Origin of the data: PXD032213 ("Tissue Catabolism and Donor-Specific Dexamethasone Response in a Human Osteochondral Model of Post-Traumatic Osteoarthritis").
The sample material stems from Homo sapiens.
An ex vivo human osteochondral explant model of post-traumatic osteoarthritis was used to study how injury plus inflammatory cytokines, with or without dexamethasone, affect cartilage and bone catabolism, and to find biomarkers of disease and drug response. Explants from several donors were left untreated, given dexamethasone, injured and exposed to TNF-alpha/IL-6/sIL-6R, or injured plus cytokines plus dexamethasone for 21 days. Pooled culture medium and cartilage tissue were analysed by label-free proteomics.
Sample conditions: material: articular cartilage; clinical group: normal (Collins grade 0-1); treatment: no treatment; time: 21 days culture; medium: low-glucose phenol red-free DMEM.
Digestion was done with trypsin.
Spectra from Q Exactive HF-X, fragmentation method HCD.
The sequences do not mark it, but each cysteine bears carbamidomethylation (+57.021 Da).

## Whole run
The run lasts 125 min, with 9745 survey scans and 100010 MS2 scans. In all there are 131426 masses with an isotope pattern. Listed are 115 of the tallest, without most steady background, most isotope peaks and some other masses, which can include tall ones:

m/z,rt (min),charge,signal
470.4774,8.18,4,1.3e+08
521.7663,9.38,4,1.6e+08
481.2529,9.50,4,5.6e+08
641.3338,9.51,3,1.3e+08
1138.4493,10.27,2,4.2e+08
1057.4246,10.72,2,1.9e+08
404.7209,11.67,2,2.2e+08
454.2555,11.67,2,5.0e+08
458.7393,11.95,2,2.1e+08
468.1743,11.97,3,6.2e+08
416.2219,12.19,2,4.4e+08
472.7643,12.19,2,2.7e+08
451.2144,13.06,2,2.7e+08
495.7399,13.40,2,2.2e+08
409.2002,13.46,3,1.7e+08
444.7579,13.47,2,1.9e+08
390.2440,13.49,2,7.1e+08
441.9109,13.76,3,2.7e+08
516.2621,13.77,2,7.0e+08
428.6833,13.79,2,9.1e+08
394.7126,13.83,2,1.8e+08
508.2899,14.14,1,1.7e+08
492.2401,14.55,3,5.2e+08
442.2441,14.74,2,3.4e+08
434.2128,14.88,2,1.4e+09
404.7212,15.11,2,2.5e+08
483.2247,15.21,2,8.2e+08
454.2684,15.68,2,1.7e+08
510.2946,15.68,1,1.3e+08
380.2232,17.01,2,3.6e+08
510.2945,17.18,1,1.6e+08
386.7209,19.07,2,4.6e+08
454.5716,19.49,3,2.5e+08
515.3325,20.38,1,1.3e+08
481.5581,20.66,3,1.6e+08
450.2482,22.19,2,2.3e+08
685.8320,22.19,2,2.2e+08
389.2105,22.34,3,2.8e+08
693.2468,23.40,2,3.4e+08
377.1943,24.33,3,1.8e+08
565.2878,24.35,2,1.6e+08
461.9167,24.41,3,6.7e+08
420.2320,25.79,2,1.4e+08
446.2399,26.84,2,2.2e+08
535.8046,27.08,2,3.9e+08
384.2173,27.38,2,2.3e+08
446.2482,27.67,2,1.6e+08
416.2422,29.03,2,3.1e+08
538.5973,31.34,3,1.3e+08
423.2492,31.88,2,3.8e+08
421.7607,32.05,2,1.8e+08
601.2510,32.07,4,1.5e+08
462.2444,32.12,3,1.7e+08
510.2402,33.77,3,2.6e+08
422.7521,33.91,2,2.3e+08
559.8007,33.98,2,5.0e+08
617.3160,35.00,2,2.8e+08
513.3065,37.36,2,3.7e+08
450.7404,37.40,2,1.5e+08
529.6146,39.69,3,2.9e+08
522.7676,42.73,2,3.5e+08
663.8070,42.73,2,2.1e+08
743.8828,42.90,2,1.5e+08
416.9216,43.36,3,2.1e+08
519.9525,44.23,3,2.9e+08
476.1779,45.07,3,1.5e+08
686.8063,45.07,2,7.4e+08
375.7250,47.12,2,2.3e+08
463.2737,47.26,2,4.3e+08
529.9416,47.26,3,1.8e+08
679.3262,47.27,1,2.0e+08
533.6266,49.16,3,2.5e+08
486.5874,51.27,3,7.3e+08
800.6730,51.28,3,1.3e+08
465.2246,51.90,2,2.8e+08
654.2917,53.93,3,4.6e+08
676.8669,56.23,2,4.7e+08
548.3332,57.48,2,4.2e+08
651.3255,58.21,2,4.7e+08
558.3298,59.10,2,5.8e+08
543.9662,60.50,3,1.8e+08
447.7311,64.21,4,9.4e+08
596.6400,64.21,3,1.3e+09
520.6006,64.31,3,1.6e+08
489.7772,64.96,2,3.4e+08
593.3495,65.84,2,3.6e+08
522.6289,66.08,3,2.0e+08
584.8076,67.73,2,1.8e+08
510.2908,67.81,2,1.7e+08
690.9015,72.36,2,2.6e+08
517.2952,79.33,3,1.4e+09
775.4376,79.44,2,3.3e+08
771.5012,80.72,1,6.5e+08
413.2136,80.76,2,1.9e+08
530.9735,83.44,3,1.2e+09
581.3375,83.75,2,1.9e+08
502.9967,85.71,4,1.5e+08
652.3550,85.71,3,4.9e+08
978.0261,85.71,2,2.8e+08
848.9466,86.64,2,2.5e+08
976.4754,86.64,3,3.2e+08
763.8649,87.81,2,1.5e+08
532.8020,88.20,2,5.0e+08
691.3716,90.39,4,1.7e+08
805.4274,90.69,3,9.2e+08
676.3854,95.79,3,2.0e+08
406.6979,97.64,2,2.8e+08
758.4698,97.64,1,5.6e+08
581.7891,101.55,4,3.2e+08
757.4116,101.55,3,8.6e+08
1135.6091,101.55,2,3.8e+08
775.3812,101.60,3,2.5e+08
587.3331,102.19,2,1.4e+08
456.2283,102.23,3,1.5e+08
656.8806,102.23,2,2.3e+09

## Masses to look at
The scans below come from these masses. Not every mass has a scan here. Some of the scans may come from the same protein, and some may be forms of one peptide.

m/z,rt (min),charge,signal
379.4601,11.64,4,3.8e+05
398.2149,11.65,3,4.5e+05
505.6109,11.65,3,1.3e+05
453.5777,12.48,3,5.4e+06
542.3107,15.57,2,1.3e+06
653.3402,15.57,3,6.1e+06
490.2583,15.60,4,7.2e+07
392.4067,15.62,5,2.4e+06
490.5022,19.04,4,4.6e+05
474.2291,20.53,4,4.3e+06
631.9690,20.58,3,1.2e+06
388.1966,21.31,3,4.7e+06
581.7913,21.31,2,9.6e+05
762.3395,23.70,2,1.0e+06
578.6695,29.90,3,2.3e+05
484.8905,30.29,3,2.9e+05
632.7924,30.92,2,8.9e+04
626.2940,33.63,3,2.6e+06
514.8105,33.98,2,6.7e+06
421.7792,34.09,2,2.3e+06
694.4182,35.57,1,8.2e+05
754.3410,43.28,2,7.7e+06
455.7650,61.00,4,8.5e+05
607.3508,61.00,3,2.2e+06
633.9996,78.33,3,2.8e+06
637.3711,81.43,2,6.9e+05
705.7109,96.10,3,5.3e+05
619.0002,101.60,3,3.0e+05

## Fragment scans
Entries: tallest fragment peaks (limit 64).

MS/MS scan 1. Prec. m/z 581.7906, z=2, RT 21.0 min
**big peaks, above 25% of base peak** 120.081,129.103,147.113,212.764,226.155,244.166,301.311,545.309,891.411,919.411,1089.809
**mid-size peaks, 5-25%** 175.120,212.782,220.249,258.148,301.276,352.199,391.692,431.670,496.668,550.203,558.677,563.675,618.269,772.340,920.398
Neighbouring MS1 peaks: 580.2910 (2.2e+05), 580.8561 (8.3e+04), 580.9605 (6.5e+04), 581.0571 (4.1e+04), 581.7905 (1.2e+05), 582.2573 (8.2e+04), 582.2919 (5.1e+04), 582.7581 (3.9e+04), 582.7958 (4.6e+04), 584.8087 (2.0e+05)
Suggested sequence: RNSMEPGFPK
Confidence: 90%
Protein: Stromelysin-1 (MMP3, P08254)
Peaks accounted for: 120.081: imm(F), 129.103: y1-18, 147.113: y1, 226.155: y2-18, 244.166: y2, 545.309: y5, 618.269: b5, 772.340: b7, 891.411: a8, 919.411: b8

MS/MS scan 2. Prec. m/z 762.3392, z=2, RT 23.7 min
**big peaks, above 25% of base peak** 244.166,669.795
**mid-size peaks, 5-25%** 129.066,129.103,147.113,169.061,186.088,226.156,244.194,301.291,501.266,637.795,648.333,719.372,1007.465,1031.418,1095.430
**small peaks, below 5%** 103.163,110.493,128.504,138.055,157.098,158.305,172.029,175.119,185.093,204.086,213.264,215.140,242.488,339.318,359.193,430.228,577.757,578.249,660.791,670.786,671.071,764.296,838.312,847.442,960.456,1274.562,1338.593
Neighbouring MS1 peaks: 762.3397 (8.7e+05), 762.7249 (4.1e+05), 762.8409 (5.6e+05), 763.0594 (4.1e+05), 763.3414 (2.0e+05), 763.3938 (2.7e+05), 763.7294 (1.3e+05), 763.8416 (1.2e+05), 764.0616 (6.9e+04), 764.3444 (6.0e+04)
Suggested sequence: GQPSM[Oxidation]CQAFAADPK
Confidence: 95%
Protein: Fibroblast growth factor-binding protein 2 (FGFBP2, Q9BYJ0)
Peaks accounted for: 129.103: y1-18, 147.113: y1, 157.098: int PS-28, 169.061: b2-17, 185.093: int PS, 186.088: b2, 226.156: y2-18, 244.166: y2, 359.193: y3, 430.228: y4, 501.266: y5, 577.757: y10(2+), 637.795: y12-64(2+), 648.333: y6, 660.791: y12-18(2+), 669.795: y12(2+), 719.372: y7, 847.442: y8, 1007.465: y9, 1338.593: y12

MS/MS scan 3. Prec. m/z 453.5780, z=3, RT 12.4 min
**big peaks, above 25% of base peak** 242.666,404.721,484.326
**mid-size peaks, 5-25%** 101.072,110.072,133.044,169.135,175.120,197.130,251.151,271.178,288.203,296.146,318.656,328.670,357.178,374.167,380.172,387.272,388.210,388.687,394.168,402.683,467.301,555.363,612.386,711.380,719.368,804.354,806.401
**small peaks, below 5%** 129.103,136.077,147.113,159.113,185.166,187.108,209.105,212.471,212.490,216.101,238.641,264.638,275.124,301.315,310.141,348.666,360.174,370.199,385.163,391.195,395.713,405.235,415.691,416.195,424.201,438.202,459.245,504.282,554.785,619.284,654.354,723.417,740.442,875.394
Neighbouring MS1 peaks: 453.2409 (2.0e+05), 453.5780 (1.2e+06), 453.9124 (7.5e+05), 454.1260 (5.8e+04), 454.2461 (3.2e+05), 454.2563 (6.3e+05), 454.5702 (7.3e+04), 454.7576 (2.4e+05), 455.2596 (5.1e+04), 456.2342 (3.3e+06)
Suggested sequence: LHHACQGAPVLR
Confidence: 99%
Protein: Fibroblast growth factor-binding protein 2 (FGFBP2, Q9BYJ0)
Peaks accounted for: 101.072: imm(Q), 110.072: imm(H), 133.044: imm(C(cam)), 169.135: int PV-28, 175.120: y1, 197.130: int PV, 209.105: int HA, 242.666: y4(2+), 251.151: b2, 271.178: y2-17, 275.124: int HH, 288.203: y2, 310.141: b5(2+), 370.199: b3-18, 387.272: y3, 388.210: b3, 394.168: b7-17(2+), 402.683: b7(2+), 438.202: b8(2+), 459.245: b4, 467.301: y4-17, 484.326: y4, 554.785: y10(2+), 555.363: y5, 612.386: y6, 619.284: b5, 723.417: y7-17, 740.442: y7, 804.354: b7, 875.394: b8

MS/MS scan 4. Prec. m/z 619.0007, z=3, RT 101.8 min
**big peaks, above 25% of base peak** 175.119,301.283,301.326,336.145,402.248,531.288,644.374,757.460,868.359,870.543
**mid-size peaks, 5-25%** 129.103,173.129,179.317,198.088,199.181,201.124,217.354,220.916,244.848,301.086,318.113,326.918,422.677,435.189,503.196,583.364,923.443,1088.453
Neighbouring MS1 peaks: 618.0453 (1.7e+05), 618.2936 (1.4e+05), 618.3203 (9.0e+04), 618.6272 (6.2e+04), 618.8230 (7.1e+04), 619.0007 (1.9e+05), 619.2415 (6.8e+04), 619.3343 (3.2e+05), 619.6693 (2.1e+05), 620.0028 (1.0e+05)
Suggested sequence: KDLSSTLWHAAIEINR with an M+1 precursor
Confidence: 65%
Protein: Fibrocystin-L (PKHD1L1, Q86WI1), if the peptide is right
Peaks accounted for: 175.119: y1, 402.248: y3, 531.288: b5, 644.374: y5

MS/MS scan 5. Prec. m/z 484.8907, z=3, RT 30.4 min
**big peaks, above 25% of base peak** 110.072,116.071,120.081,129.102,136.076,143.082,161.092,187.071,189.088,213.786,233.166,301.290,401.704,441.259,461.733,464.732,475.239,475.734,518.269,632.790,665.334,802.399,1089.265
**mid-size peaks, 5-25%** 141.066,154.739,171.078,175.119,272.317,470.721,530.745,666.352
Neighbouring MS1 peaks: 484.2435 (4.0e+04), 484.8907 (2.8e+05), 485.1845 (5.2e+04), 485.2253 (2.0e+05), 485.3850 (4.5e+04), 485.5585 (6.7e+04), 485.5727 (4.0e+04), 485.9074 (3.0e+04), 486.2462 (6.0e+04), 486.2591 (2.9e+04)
Suggested sequence: STGEEFHFQTGGR
Confidence: 99%
Protein: Fibroblast growth factor-binding protein 2 (FGFBP2, Q9BYJ0)
Peaks accounted for: 110.072: imm(H), 120.081: imm(F), 161.092: a2, 171.078: b2-18, 175.119: y1, 187.071: int GE, 189.088: b2, 401.704: y7(2+), 475.239: y8(2+), 518.269: y5, 632.790: y11(2+), 665.334: y6, 802.399: y7

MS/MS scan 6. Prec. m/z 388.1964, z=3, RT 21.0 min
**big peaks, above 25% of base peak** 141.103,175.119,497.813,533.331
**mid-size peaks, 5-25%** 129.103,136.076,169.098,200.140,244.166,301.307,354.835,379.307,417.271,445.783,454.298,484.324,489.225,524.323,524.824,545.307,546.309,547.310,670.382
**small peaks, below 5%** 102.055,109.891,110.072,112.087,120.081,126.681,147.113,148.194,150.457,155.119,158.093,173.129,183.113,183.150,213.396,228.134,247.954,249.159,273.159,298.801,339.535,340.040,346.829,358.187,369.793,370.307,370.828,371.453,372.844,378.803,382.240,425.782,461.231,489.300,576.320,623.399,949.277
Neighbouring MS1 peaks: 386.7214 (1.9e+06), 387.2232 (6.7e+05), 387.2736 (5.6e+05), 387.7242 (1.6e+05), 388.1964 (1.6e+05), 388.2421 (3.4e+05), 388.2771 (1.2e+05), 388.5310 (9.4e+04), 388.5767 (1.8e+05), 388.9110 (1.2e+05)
The same neutral mass as scan 1, at another charge and at about the same time. The peaks in common include that scan's y1, y2 and y5.
Suggested sequence: RNSMEPGFPK
Confidence: 90%
Protein: Stromelysin-1 (MMP3, P08254)
Peaks accounted for: 102.055: imm(E), 112.087: imm(R-17), 120.081: imm(F), 129.103: y1-18, 147.113: y1, 244.166: y2, 273.159: y5(2+), 358.187: b3, 461.231: a4, 489.225: b4, 545.307: y5

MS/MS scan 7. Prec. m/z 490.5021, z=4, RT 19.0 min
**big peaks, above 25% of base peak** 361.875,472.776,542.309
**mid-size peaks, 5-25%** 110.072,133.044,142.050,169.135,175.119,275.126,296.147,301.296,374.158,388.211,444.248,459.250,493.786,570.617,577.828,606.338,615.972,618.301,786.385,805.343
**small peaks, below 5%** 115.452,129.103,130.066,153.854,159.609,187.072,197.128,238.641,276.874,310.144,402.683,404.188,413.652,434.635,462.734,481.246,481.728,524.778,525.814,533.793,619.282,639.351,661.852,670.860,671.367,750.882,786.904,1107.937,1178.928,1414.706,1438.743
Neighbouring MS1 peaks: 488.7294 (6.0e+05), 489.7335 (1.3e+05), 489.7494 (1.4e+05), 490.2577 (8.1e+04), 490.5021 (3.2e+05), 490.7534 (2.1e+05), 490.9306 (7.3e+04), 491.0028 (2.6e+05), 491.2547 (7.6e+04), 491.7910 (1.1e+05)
Compared with scan 3, this peptide measures about 600.27 Da heavier. The peaks in common include that scan's b3, b4, b5, b5(2+) and y1.
Suggested sequence: LHHACQ[Deamidated]GAPVLRPSVCR
Confidence: 99%
Protein: Fibroblast growth factor-binding protein 2 (FGFBP2, Q9BYJ0)
Peaks accounted for: 110.072: imm(H), 133.044: imm(C(cam)), 169.135: int PV-28, 175.119: y1, 187.072: int Q[Deamidated]G, 197.128: int PV, 275.126: int HH, 310.144: b5(2+), 361.875: y9(3+), 388.211: b3, 444.248: y7(2+), 459.250: b4, 493.786: y8(2+), 533.793: y9-17(2+), 542.309: y9(2+), 577.828: y10(2+), 606.338: y11(2+), 615.972: y16(3+), 618.301: y5, 619.282: b5, 661.852: y12-18(2+), 670.860: y12(2+), 671.367: y12(2+) isotope, 750.882: y13(2+), 805.343: b7, 1438.743: b13

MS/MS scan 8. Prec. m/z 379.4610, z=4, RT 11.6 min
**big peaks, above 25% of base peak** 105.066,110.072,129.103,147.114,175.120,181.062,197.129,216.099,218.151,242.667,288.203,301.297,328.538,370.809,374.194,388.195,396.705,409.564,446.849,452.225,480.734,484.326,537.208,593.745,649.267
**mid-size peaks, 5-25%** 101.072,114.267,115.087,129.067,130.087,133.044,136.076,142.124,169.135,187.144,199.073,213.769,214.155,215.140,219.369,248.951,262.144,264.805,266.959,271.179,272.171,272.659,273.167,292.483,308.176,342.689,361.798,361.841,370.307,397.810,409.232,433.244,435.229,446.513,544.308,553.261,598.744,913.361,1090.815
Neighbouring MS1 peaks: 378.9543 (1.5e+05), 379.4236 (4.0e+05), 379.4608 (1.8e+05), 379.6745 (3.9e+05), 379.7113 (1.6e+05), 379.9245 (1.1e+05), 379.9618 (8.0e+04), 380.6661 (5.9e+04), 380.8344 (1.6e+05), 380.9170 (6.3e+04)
Compared with scan 3, the neutral mass is about 156.10 Da heavier. The peaks in common include scan 3's y1, y2, y4 and y4(2+). Shifted by that mass, divided by the ion's charge: scan 3's b3 to 544.308 (b4 here), b5(2+) to 388.195 (b6(2+) here), b7(2+) to 480.734 (b8(2+) here).
Suggested sequence: RLHHACQGAPVLR
Confidence: 99%
Protein: Fibroblast growth factor-binding protein 2 (FGFBP2, Q9BYJ0)
Peaks accounted for: 101.072: imm(Q), 110.072: imm(H), 133.044: imm(C(cam)), 175.120: y1, 242.667: y4(2+), 271.179: y2-17, 272.659: b4(2+), 288.203: y2, 308.176: b5(2+), 388.195: b6(2+), 452.225: b7(2+), 480.734: b8(2+), 484.326: y4, 544.308: b4

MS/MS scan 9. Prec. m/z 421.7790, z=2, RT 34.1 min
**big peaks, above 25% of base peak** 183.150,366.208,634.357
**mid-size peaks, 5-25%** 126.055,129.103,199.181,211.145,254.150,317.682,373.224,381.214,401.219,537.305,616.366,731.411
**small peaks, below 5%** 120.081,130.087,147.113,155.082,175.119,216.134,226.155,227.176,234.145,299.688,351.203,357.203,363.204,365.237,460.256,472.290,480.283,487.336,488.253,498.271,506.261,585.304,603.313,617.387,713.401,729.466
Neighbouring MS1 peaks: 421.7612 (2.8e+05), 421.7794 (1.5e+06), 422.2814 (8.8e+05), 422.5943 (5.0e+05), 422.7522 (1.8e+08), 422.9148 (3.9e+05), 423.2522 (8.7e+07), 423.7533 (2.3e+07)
Suggested sequence: IIEARLK
Confidence: 10%
Runners-up: ILEALRK (prob. 10%); ILELARK (prob. 10%)
Peaks accounted for (first sequence): 129.103: y1-18, 130.087: y1-17, 147.113: y1, 199.181: a2, 227.176: b2, 299.688: y5-18(2+), 365.237: y6(2+), 487.336: y4, 729.466: y6

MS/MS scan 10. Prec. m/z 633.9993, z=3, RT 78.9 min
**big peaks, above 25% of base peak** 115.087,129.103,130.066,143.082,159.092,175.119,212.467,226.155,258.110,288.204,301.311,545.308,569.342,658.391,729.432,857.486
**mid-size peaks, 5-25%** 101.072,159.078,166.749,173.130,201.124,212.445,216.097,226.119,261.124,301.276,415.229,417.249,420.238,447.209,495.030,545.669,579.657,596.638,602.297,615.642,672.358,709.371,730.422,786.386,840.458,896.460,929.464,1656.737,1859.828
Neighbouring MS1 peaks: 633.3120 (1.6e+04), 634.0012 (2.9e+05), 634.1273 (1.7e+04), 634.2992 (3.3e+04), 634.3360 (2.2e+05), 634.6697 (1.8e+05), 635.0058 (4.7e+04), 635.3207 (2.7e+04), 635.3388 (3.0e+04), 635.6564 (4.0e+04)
Suggested sequence: AADPKPYWNQALQELR
Confidence: 99%
Protein: Fibroblast growth factor-binding protein 2 (FGFBP2, Q9BYJ0)
Peaks accounted for: 101.072: imm(Q), 115.087: a2, 143.082: b2, 159.092: imm(W), 175.119: y1, 226.155: int PK, 258.110: b3, 261.124: int PY, 288.204: y2, 417.249: y3, 420.238: y7-18(2+), 447.209: int PYW, 545.308: y4, 658.391: y5, 672.358: int PKPYW, 709.371: y11(2+), 729.432: y6, 840.458: y7-17, 857.486: y7, 929.464: b8

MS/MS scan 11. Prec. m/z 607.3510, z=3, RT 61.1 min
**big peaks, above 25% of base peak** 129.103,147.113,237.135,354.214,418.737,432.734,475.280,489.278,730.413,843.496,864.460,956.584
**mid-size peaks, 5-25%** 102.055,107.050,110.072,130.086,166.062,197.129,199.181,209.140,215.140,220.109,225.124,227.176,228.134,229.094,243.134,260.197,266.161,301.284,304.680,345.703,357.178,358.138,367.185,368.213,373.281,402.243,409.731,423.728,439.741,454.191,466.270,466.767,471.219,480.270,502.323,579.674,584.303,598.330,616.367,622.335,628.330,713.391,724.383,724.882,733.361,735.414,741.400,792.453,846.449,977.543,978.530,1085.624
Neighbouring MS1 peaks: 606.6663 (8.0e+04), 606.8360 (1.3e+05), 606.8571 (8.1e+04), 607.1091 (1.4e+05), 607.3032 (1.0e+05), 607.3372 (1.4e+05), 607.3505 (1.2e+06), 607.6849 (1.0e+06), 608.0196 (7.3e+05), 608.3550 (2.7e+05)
Suggested sequence: VHKQELELLNNELLK
Confidence: 99%
Protein: Angiopoietin-related protein 2 (ANGPTL2, Q9UKU9)
Peaks accounted for: 102.055: imm(E), 110.072: imm(H), 129.103: y1-18, 130.086: y1-17, 147.113: y1, 199.181: int LL-28, 209.140: a2, 215.140: int EL-28, 225.124: int EL-18, 227.176: int LL, 228.134: int LN, 229.094: int NN, 237.135: b2, 243.134: int EL, 260.197: y2, 266.161: int HK, 357.178: int NEL, 358.138: int NNE, 368.213: b6(2+), 373.281: y3, 423.728: b7-18(2+), 432.734: b7(2+), 471.219: int LNNE, 475.280: b4-18, 480.270: b8-18(2+), 489.278: b8(2+), 502.323: y4, 616.367: y5, 622.335: b5, 713.391: y6-17, 724.383: b12(2+), 724.882: b12(2+) isotope, 730.413: y6, 735.414: b6, 792.453: y13(2+), 843.496: y7, 846.449: b7-18, 864.460: b7, 956.584: y8, 977.543: b8, 1085.624: y9

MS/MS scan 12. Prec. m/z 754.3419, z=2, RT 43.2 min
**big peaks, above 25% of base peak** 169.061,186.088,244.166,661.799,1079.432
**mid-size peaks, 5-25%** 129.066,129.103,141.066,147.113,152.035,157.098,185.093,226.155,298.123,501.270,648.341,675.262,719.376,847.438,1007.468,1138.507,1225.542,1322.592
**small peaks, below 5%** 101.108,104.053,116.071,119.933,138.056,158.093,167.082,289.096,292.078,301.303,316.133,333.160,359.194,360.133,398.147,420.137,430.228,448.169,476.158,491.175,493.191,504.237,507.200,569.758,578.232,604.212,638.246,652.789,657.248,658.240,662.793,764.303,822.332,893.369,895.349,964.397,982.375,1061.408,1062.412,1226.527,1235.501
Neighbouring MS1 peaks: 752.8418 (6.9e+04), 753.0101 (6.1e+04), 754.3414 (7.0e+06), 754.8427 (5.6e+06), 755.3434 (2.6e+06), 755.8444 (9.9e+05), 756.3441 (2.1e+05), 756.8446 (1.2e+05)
Against scan 2, the neutral mass is about 15.99 Da lighter. Shared peaks include scan 2's y2, y3, y4, y5, y6, y7, y8 and y9. Shifted by that mass, divided by the ion's charge: scan 2's y10(2+) to 569.758, y12 to 1322.592, y12(2+) to 661.799.
Suggested sequence: GQPSMCQAFAADPK
Confidence: 99%
Protein: Fibroblast growth factor-binding protein 2 (FGFBP2, Q9BYJ0)
Peaks accounted for: 101.108: imm(K), 104.053: imm(M), 129.103: y1-18, 147.113: y1, 157.098: int PS-28, 158.093: a2, 167.082: int PS-18, 169.061: b2-17, 185.093: int PS, 186.088: b2, 226.155: y2-18, 244.166: y2, 289.096: int CQ, 292.078: int MC, 298.123: int PSM-18, 316.133: int PSM, 359.194: y3, 360.133: int CQA, 420.137: int MCQ, 430.228: y4, 491.175: int MCQA, 501.270: y5, 504.237: y9(2+), 569.758: y10(2+), 648.341: y6, 652.789: y12-18(2+), 661.799: y12(2+), 675.262: int PSMCQA, 719.376: y7, 847.438: y8, 1007.468: y9, 1138.507: y10, 1225.542: y11, 1322.592: y12

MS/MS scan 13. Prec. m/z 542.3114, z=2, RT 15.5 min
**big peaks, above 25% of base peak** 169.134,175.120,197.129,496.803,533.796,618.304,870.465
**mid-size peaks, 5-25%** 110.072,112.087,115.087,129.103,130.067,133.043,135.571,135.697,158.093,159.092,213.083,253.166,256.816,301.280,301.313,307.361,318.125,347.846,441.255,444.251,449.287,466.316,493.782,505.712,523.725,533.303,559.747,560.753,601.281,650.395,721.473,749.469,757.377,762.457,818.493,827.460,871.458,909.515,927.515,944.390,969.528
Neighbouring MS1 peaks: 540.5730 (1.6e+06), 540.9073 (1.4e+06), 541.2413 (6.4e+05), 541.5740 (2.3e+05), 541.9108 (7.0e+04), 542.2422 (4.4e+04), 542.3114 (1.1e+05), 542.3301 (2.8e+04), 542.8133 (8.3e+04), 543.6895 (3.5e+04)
Against scan 7, this peptide measures about 875.37 Da lighter. The peaks in common include scan 7's y1, y5, y7(2+) and y8(2+).
Suggested sequence: PVLRPSVCR
Confidence: 99%
Protein: Fibroblast growth factor-binding protein 2 (FGFBP2, Q9BYJ0)
Peaks accounted for: 112.087: imm(R-17), 133.043: imm(C(cam)), 158.093: y1-17, 169.134: a2, 175.120: y1, 197.129: b2, 318.125: y2-17, 444.251: y7(2+), 449.287: b4-17, 466.316: b4, 493.782: y8(2+), 533.303: parent-18(2+), 533.796: parent-17(2+), 601.281: y5-17, 618.304: y5, 650.395: b6, 721.473: a7, 749.469: b7, 757.377: y6-17, 870.465: y7-17, 969.528: y8-17

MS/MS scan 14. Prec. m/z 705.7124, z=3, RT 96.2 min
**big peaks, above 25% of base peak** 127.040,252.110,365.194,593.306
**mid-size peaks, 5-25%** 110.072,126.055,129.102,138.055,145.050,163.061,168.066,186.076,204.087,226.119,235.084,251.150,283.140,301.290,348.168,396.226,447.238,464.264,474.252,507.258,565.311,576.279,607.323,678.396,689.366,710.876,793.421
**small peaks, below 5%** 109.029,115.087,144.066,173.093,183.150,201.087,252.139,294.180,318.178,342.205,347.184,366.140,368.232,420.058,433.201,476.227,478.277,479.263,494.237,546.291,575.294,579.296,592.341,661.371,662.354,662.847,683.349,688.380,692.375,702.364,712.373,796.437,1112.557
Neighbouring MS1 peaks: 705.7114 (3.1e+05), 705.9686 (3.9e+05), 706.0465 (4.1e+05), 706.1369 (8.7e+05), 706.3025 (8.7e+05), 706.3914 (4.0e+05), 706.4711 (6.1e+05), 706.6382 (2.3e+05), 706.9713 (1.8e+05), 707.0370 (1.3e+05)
Suggested sequence: AEN[Deamidated]GKLVIN[Deamidated]GNPITIFQER
Confidence: 20%
Runners-up: AENGKLVIN[Deamidated]GN[Deamidated]PITIFQER (prob. 10%)
Protein: Glyceraldehyde-3-phosphate dehydrogenase (GAPDH, P04406), if the peptide is right
Peaks accounted for (first sequence): 173.093: a2, 201.087: b2, 579.296: y4, 692.375: y5, 712.373: b14(2+), 793.421: y6, 1112.557: b11

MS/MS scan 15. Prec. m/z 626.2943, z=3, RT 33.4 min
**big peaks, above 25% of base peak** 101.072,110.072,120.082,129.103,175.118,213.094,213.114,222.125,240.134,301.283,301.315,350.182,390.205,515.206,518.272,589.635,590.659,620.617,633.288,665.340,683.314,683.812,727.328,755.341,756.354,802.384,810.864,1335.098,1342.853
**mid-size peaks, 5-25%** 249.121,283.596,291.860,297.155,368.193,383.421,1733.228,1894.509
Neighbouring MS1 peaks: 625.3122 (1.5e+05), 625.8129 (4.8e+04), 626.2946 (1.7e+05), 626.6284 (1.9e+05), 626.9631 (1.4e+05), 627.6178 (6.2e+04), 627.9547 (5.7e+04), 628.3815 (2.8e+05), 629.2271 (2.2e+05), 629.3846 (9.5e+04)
Against scan 5, this peptide measures about 424.21 Da heavier. Recurring here: scan 5's y1, y5, y6 and y7.
Suggested sequence: [Gln->pyro-Glu]-QKQGSTGEEFHFQTGGR
Confidence: 99%
Protein: Fibroblast growth factor-binding protein 2 (FGFBP2, Q9BYJ0)
Peaks accounted for: 101.072: imm(Q), 110.072: imm(H), 120.082: imm(F), 175.118: y1, 213.114: b4(2+), 222.125: b2-18, 240.134: b2, 350.182: b3-18, 368.193: b3, 390.205: y4, 518.272: y5, 620.617: parent-17(3+), 665.340: y6, 683.314: y12(2+), 683.812: y12(2+) isotope, 755.341: y14(2+), 802.384: y7, 810.864: y15-17(2+)

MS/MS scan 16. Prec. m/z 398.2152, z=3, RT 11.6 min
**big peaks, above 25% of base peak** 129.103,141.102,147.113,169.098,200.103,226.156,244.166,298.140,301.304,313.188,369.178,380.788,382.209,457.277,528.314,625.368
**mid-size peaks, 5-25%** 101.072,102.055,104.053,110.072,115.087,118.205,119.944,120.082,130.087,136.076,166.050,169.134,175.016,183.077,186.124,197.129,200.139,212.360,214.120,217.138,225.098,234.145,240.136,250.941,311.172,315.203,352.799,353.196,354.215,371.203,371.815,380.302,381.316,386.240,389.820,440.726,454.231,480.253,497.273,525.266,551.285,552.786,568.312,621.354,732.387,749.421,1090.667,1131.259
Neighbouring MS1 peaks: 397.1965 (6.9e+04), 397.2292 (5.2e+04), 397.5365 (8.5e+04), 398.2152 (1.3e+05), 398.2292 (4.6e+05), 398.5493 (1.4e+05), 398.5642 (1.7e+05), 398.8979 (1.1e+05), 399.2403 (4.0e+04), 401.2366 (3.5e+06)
Suggested sequence: AQIMQLHHSK
Confidence: 99%
Protein: Superoxide dismutase [Mn], mitochondrial (SOD2, P04179)
Peaks accounted for: 101.072: imm(Q), 104.053: imm(M), 110.072: imm(H), 129.103: y1-18, 130.087: y1-17, 147.113: y1, 183.077: b2-17, 200.103: b2, 234.145: y2, 311.172: y5(2+), 313.188: b3, 353.196: y3-18, 371.203: y3, 440.726: y7(2+), 480.253: b8(2+), 497.273: y8(2+), 552.786: y9-17(2+), 621.354: y5, 732.387: y6-17

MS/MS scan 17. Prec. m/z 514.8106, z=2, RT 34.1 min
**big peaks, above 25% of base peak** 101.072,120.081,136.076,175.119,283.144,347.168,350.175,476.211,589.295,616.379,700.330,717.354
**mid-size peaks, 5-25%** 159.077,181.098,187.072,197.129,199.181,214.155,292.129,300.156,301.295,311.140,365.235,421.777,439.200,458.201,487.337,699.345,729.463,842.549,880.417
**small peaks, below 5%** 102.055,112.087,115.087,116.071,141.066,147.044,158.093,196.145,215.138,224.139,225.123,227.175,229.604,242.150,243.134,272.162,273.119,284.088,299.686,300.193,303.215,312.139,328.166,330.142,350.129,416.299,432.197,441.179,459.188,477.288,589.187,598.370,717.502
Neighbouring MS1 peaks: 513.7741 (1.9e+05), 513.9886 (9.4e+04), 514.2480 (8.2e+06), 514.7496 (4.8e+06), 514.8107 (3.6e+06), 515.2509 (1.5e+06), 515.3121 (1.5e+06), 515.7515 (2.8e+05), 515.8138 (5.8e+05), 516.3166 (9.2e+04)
Suggested sequence: GELLEAIKR
Confidence: 99%
Protein: Superoxide dismutase [Mn], mitochondrial (SOD2, P04179)
Peaks accounted for: 102.055: imm(E), 112.087: imm(R-17), 158.093: y1-17, 159.077: a2, 175.119: y1, 187.072: b2, 272.162: a3, 299.686: y5-18(2+), 300.156: b3, 303.215: y2, 365.235: y6(2+), 416.299: y3, 421.777: y7(2+), 487.337: y4, 598.370: y5-18, 616.379: y5, 729.463: y6, 842.549: y7

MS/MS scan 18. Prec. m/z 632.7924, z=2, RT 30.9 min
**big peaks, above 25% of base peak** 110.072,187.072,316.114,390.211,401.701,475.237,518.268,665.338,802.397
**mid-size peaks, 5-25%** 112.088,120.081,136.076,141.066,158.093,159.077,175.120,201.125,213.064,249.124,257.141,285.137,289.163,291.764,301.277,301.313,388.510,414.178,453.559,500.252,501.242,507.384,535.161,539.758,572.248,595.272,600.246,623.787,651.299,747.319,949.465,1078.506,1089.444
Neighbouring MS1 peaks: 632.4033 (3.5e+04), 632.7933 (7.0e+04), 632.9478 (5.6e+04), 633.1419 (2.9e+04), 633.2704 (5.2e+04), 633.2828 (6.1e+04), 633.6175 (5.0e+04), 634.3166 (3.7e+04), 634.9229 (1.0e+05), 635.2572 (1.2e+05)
Compared with scan 5, the neutral mass is about 188.08 Da lighter. The peaks in common include that scan's y1, y5, y6, y7, y7(2+) and y8(2+).
Suggested sequence: GEEFHFQTGGR
Confidence: 99%
Protein: Fibroblast growth factor-binding protein 2 (FGFBP2, Q9BYJ0)
Peaks accounted for: 110.072: imm(H), 112.088: imm(R-17), 120.081: imm(F), 158.093: y1-17, 159.077: a2, 175.120: y1, 187.072: b2, 257.141: int FH-28, 285.137: int FH, 289.163: y3, 316.114: b3, 390.211: y4, 401.701: y7(2+), 414.178: int EFH, 475.237: y8(2+), 500.252: y5-18, 501.242: y5-17, 518.268: y5, 539.758: y9(2+), 572.248: a5, 595.272: y10-18(2+), 600.246: b5, 623.787: parent-18(2+), 665.338: y6, 747.319: b6, 802.397: y7, 949.465: y8, 1078.506: y9

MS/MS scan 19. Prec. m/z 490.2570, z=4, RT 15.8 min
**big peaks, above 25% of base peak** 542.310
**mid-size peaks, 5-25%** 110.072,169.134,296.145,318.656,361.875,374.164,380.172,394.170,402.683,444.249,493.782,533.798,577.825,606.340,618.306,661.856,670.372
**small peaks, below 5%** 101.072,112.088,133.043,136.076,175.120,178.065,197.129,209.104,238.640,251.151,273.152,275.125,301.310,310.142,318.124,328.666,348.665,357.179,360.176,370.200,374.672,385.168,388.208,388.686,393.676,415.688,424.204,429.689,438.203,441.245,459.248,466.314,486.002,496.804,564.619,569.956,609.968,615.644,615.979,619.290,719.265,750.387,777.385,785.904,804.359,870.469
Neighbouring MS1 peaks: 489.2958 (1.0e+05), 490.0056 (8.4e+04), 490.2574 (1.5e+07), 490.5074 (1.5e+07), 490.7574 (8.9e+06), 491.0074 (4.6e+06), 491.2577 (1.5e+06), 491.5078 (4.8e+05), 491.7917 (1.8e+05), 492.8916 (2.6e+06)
Compared with scan 7, the neutral mass is about 0.98 Da lighter. The peaks in common include that scan's y1, y5, y7(2+), y8(2+), y9(2+), y9(3+), y10(2+) and y11(2+). Shifted by that mass, divided by the ion's charge: that scan's b7 to 804.359, y12(2+) to 670.372, y13(2+) to 750.387, y16(3+) to 615.644.
Suggested sequence: LHHACQGAPVLRPSVCR
Confidence: 99%
Protein: Fibroblast growth factor-binding protein 2 (FGFBP2, Q9BYJ0)
Peaks accounted for: 101.072: imm(Q), 110.072: imm(H), 112.088: imm(R-17), 133.043: imm(C(cam)), 169.134: int PV-28, 175.120: y1, 197.129: int PV, 209.104: int HA, 251.151: b2, 275.125: int HH, 310.142: b5(2+), 318.124: y2-17, 361.875: y9(3+), 370.200: b3-18, 388.208: b3, 393.676: b7-18(2+), 394.170: b7-17(2+), 402.683: b7(2+), 429.689: b8-17(2+), 438.203: b8(2+), 444.249: y7(2+), 459.248: b4, 466.314: int PVLR, 486.002: parent-17(4+), 493.782: y8(2+), 533.798: y9-17(2+), 542.310: y9(2+), 569.956: y15(3+), 577.825: y10(2+), 606.340: y11(2+), 615.644: y16(3+), 615.979: y16(3+) isotope, 618.306: y5, 661.856: b12-18(2+), 670.372: y12(2+), 750.387: y13(2+), 777.385: y14-17(2+), 785.904: y14(2+), 804.359: b7, 870.469: y7-17

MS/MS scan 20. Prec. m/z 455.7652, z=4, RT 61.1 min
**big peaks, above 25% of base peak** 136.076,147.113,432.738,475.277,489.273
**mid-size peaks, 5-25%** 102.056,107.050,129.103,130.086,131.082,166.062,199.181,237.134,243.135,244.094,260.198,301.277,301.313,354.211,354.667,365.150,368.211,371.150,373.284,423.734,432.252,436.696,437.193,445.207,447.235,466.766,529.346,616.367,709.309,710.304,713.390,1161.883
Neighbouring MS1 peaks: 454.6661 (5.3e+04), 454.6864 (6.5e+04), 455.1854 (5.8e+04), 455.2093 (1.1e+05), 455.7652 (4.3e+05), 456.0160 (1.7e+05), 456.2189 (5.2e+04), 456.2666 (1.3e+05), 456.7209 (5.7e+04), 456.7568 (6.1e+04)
The same neutral mass as scan 11, in a different charge state and at about the same time. Shared peaks include that scan's b2, b6(2+), b7(2+), b8(2+), y1, y2, y3 and y5.
Suggested sequence: VHKQELELLNNELLK
Confidence: 99%
Protein: Angiopoietin-related protein 2 (ANGPTL2, Q9UKU9)
Peaks accounted for: 102.056: imm(E), 129.103: y1-18, 130.086: y1-17, 147.113: y1, 237.134: b2, 243.135: int EL, 244.094: int NE, 260.198: y2, 368.211: b6(2+), 373.284: y3, 423.734: b7-18(2+), 432.738: b7(2+), 475.277: b4-18, 489.273: b8(2+), 616.367: y5, 713.390: y6-17

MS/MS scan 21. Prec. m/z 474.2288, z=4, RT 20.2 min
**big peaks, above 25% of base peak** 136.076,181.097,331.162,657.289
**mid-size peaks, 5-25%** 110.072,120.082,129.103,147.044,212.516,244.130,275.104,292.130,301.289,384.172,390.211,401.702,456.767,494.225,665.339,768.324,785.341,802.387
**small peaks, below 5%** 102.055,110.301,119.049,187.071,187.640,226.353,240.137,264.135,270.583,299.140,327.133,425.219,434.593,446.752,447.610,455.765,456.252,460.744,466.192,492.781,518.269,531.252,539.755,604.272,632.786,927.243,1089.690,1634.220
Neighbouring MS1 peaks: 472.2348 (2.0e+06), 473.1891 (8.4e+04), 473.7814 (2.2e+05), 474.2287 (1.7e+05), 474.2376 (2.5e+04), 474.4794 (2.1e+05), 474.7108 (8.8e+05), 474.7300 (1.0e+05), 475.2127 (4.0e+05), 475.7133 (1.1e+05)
Relative to scan 15, the neutral mass is about 17.03 Da heavier. Shared peaks include that scan's y4, y5, y6 and y7.
Suggested sequence: QKQGSTGEEFHFQTGGR
Confidence: 90%
Protein: Fibroblast growth factor-binding protein 2 (FGFBP2, Q9BYJ0)
Peaks accounted for: 102.055: imm(E), 110.072: imm(H), 120.082: imm(F), 240.137: b2-17, 390.211: y4, 401.702: y7(2+), 425.219: b4-17, 518.269: y5, 531.252: y9-17(2+), 539.755: y9(2+), 604.272: y10(2+), 632.786: y11(2+), 665.339: y6, 802.387: y7

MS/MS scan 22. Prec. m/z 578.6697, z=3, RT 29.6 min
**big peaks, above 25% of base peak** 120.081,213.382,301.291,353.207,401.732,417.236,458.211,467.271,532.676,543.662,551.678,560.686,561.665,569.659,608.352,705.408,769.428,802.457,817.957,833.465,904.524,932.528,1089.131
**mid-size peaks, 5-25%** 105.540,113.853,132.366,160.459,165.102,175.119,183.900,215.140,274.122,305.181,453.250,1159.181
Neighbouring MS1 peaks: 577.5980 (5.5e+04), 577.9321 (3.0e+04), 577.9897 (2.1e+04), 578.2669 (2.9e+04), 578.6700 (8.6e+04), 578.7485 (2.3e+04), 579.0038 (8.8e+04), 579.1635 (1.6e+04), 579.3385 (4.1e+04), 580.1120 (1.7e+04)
Suggested sequence: VPSARPVPQPPPAAPPR
Confidence: 90%
Protein: Angiopoietin-related protein 2 (ANGPTL2, Q9UKU9)
Peaks accounted for: 175.119: y1, 353.207: y7(2+), 401.732: y8(2+), 608.352: b6, 705.408: y7, 769.428: y15(2+), 802.457: y8, 817.957: y16(2+), 932.528: b9

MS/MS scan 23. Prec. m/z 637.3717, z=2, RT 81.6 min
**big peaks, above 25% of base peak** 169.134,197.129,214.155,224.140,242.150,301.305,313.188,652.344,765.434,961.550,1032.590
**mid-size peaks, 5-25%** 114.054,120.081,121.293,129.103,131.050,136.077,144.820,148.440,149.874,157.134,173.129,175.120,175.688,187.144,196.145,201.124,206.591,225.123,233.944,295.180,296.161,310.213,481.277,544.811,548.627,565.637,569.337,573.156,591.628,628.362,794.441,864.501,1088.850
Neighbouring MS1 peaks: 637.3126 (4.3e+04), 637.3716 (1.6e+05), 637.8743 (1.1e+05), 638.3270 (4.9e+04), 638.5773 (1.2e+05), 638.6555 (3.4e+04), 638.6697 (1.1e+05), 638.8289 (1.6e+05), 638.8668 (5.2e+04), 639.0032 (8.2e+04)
Suggested sequence: QLAPVLGYLGSR
Confidence: 99%
Protein: Superoxide dismutase [Mn], mitochondrial (SOD2, P04179)
Peaks accounted for: 136.077: imm(Y), 169.134: int PV-28, 175.120: y1, 197.129: int PV, 214.155: a2, 224.140: b2-18, 225.123: b2-17, 242.150: b2, 295.180: b3-18, 296.161: b3-17, 310.213: int PVL, 313.188: b3, 481.277: y9(2+), 628.362: parent-18(2+), 652.344: y6, 765.434: y7, 864.501: y8, 961.550: y9, 1032.590: y10

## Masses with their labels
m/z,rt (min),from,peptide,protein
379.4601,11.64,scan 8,RLHHACQGAPVLR,FGFBP2
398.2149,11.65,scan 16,AQIMQLHHSK,SOD2
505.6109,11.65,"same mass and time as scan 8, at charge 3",RLHHACQGAPVLR,FGFBP2
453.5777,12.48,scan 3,LHHACQGAPVLR,FGFBP2
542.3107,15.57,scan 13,PVLRPSVCR,FGFBP2
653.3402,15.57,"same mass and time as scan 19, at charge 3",LHHACQGAPVLRPSVCR,FGFBP2
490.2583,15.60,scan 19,LHHACQGAPVLRPSVCR,FGFBP2
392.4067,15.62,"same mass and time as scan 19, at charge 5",LHHACQGAPVLRPSVCR,FGFBP2
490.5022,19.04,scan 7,LHHACQ[Deamidated]GAPVLRPSVCR,FGFBP2
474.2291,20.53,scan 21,QKQGSTGEEFHFQTGGR,FGFBP2
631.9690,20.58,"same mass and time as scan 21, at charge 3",QKQGSTGEEFHFQTGGR,FGFBP2
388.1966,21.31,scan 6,RNSMEPGFPK,MMP3
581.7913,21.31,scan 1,RNSMEPGFPK,MMP3
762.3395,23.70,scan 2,GQPSM[Oxidation]CQAFAADPK,FGFBP2
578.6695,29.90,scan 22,VPSARPVPQPPPAAPPR,ANGPTL2
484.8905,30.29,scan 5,STGEEFHFQTGGR,FGFBP2
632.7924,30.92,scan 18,GEEFHFQTGGR,FGFBP2
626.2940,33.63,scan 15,[Gln->pyro-Glu]-QKQGSTGEEFHFQTGGR,FGFBP2
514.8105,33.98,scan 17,GELLEAIKR,SOD2
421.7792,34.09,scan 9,IIEARLK (only a guess),-
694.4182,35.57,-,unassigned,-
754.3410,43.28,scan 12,GQPSMCQAFAADPK,FGFBP2
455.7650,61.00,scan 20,VHKQELELLNNELLK,ANGPTL2
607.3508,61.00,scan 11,VHKQELELLNNELLK,ANGPTL2
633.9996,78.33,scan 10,AADPKPYWNQALQELR,FGFBP2
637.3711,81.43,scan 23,QLAPVLGYLGSR,SOD2
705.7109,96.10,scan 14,AEN[Deamidated]GKLVIN[Deamidated]GNPITIFQER (only a guess),"GAPDH, if the peptide is right"
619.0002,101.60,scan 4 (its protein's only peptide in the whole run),KDLSSTLWHAAIEINR with an M+1 precursor (uncertain),"PKHD1L1, if the peptide is right (rests on one peptide)"

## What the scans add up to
- Scans 2, 3, 5, 7, 8, 10, 12, 13, 15, 18, 19 and 21: 9 peptides of Fibroblast growth factor-binding protein 2 (FGFBP2, Q9BYJ0). These scans cover residues 24-40 and 76-118 of its 223 residues.
- Scans 11, 20 and 22: 2 peptides of Angiopoietin-related protein 2 (ANGPTL2, Q9UKU9). These scans cover residues 84-98 and 207-223 of its 493 residues.
- Scans 16, 17 and 23: 3 peptides of Superoxide dismutase [Mn], mitochondrial (SOD2, P04179). These scans cover residues 12-23, 44-53 and 115-123 of its 222 residues.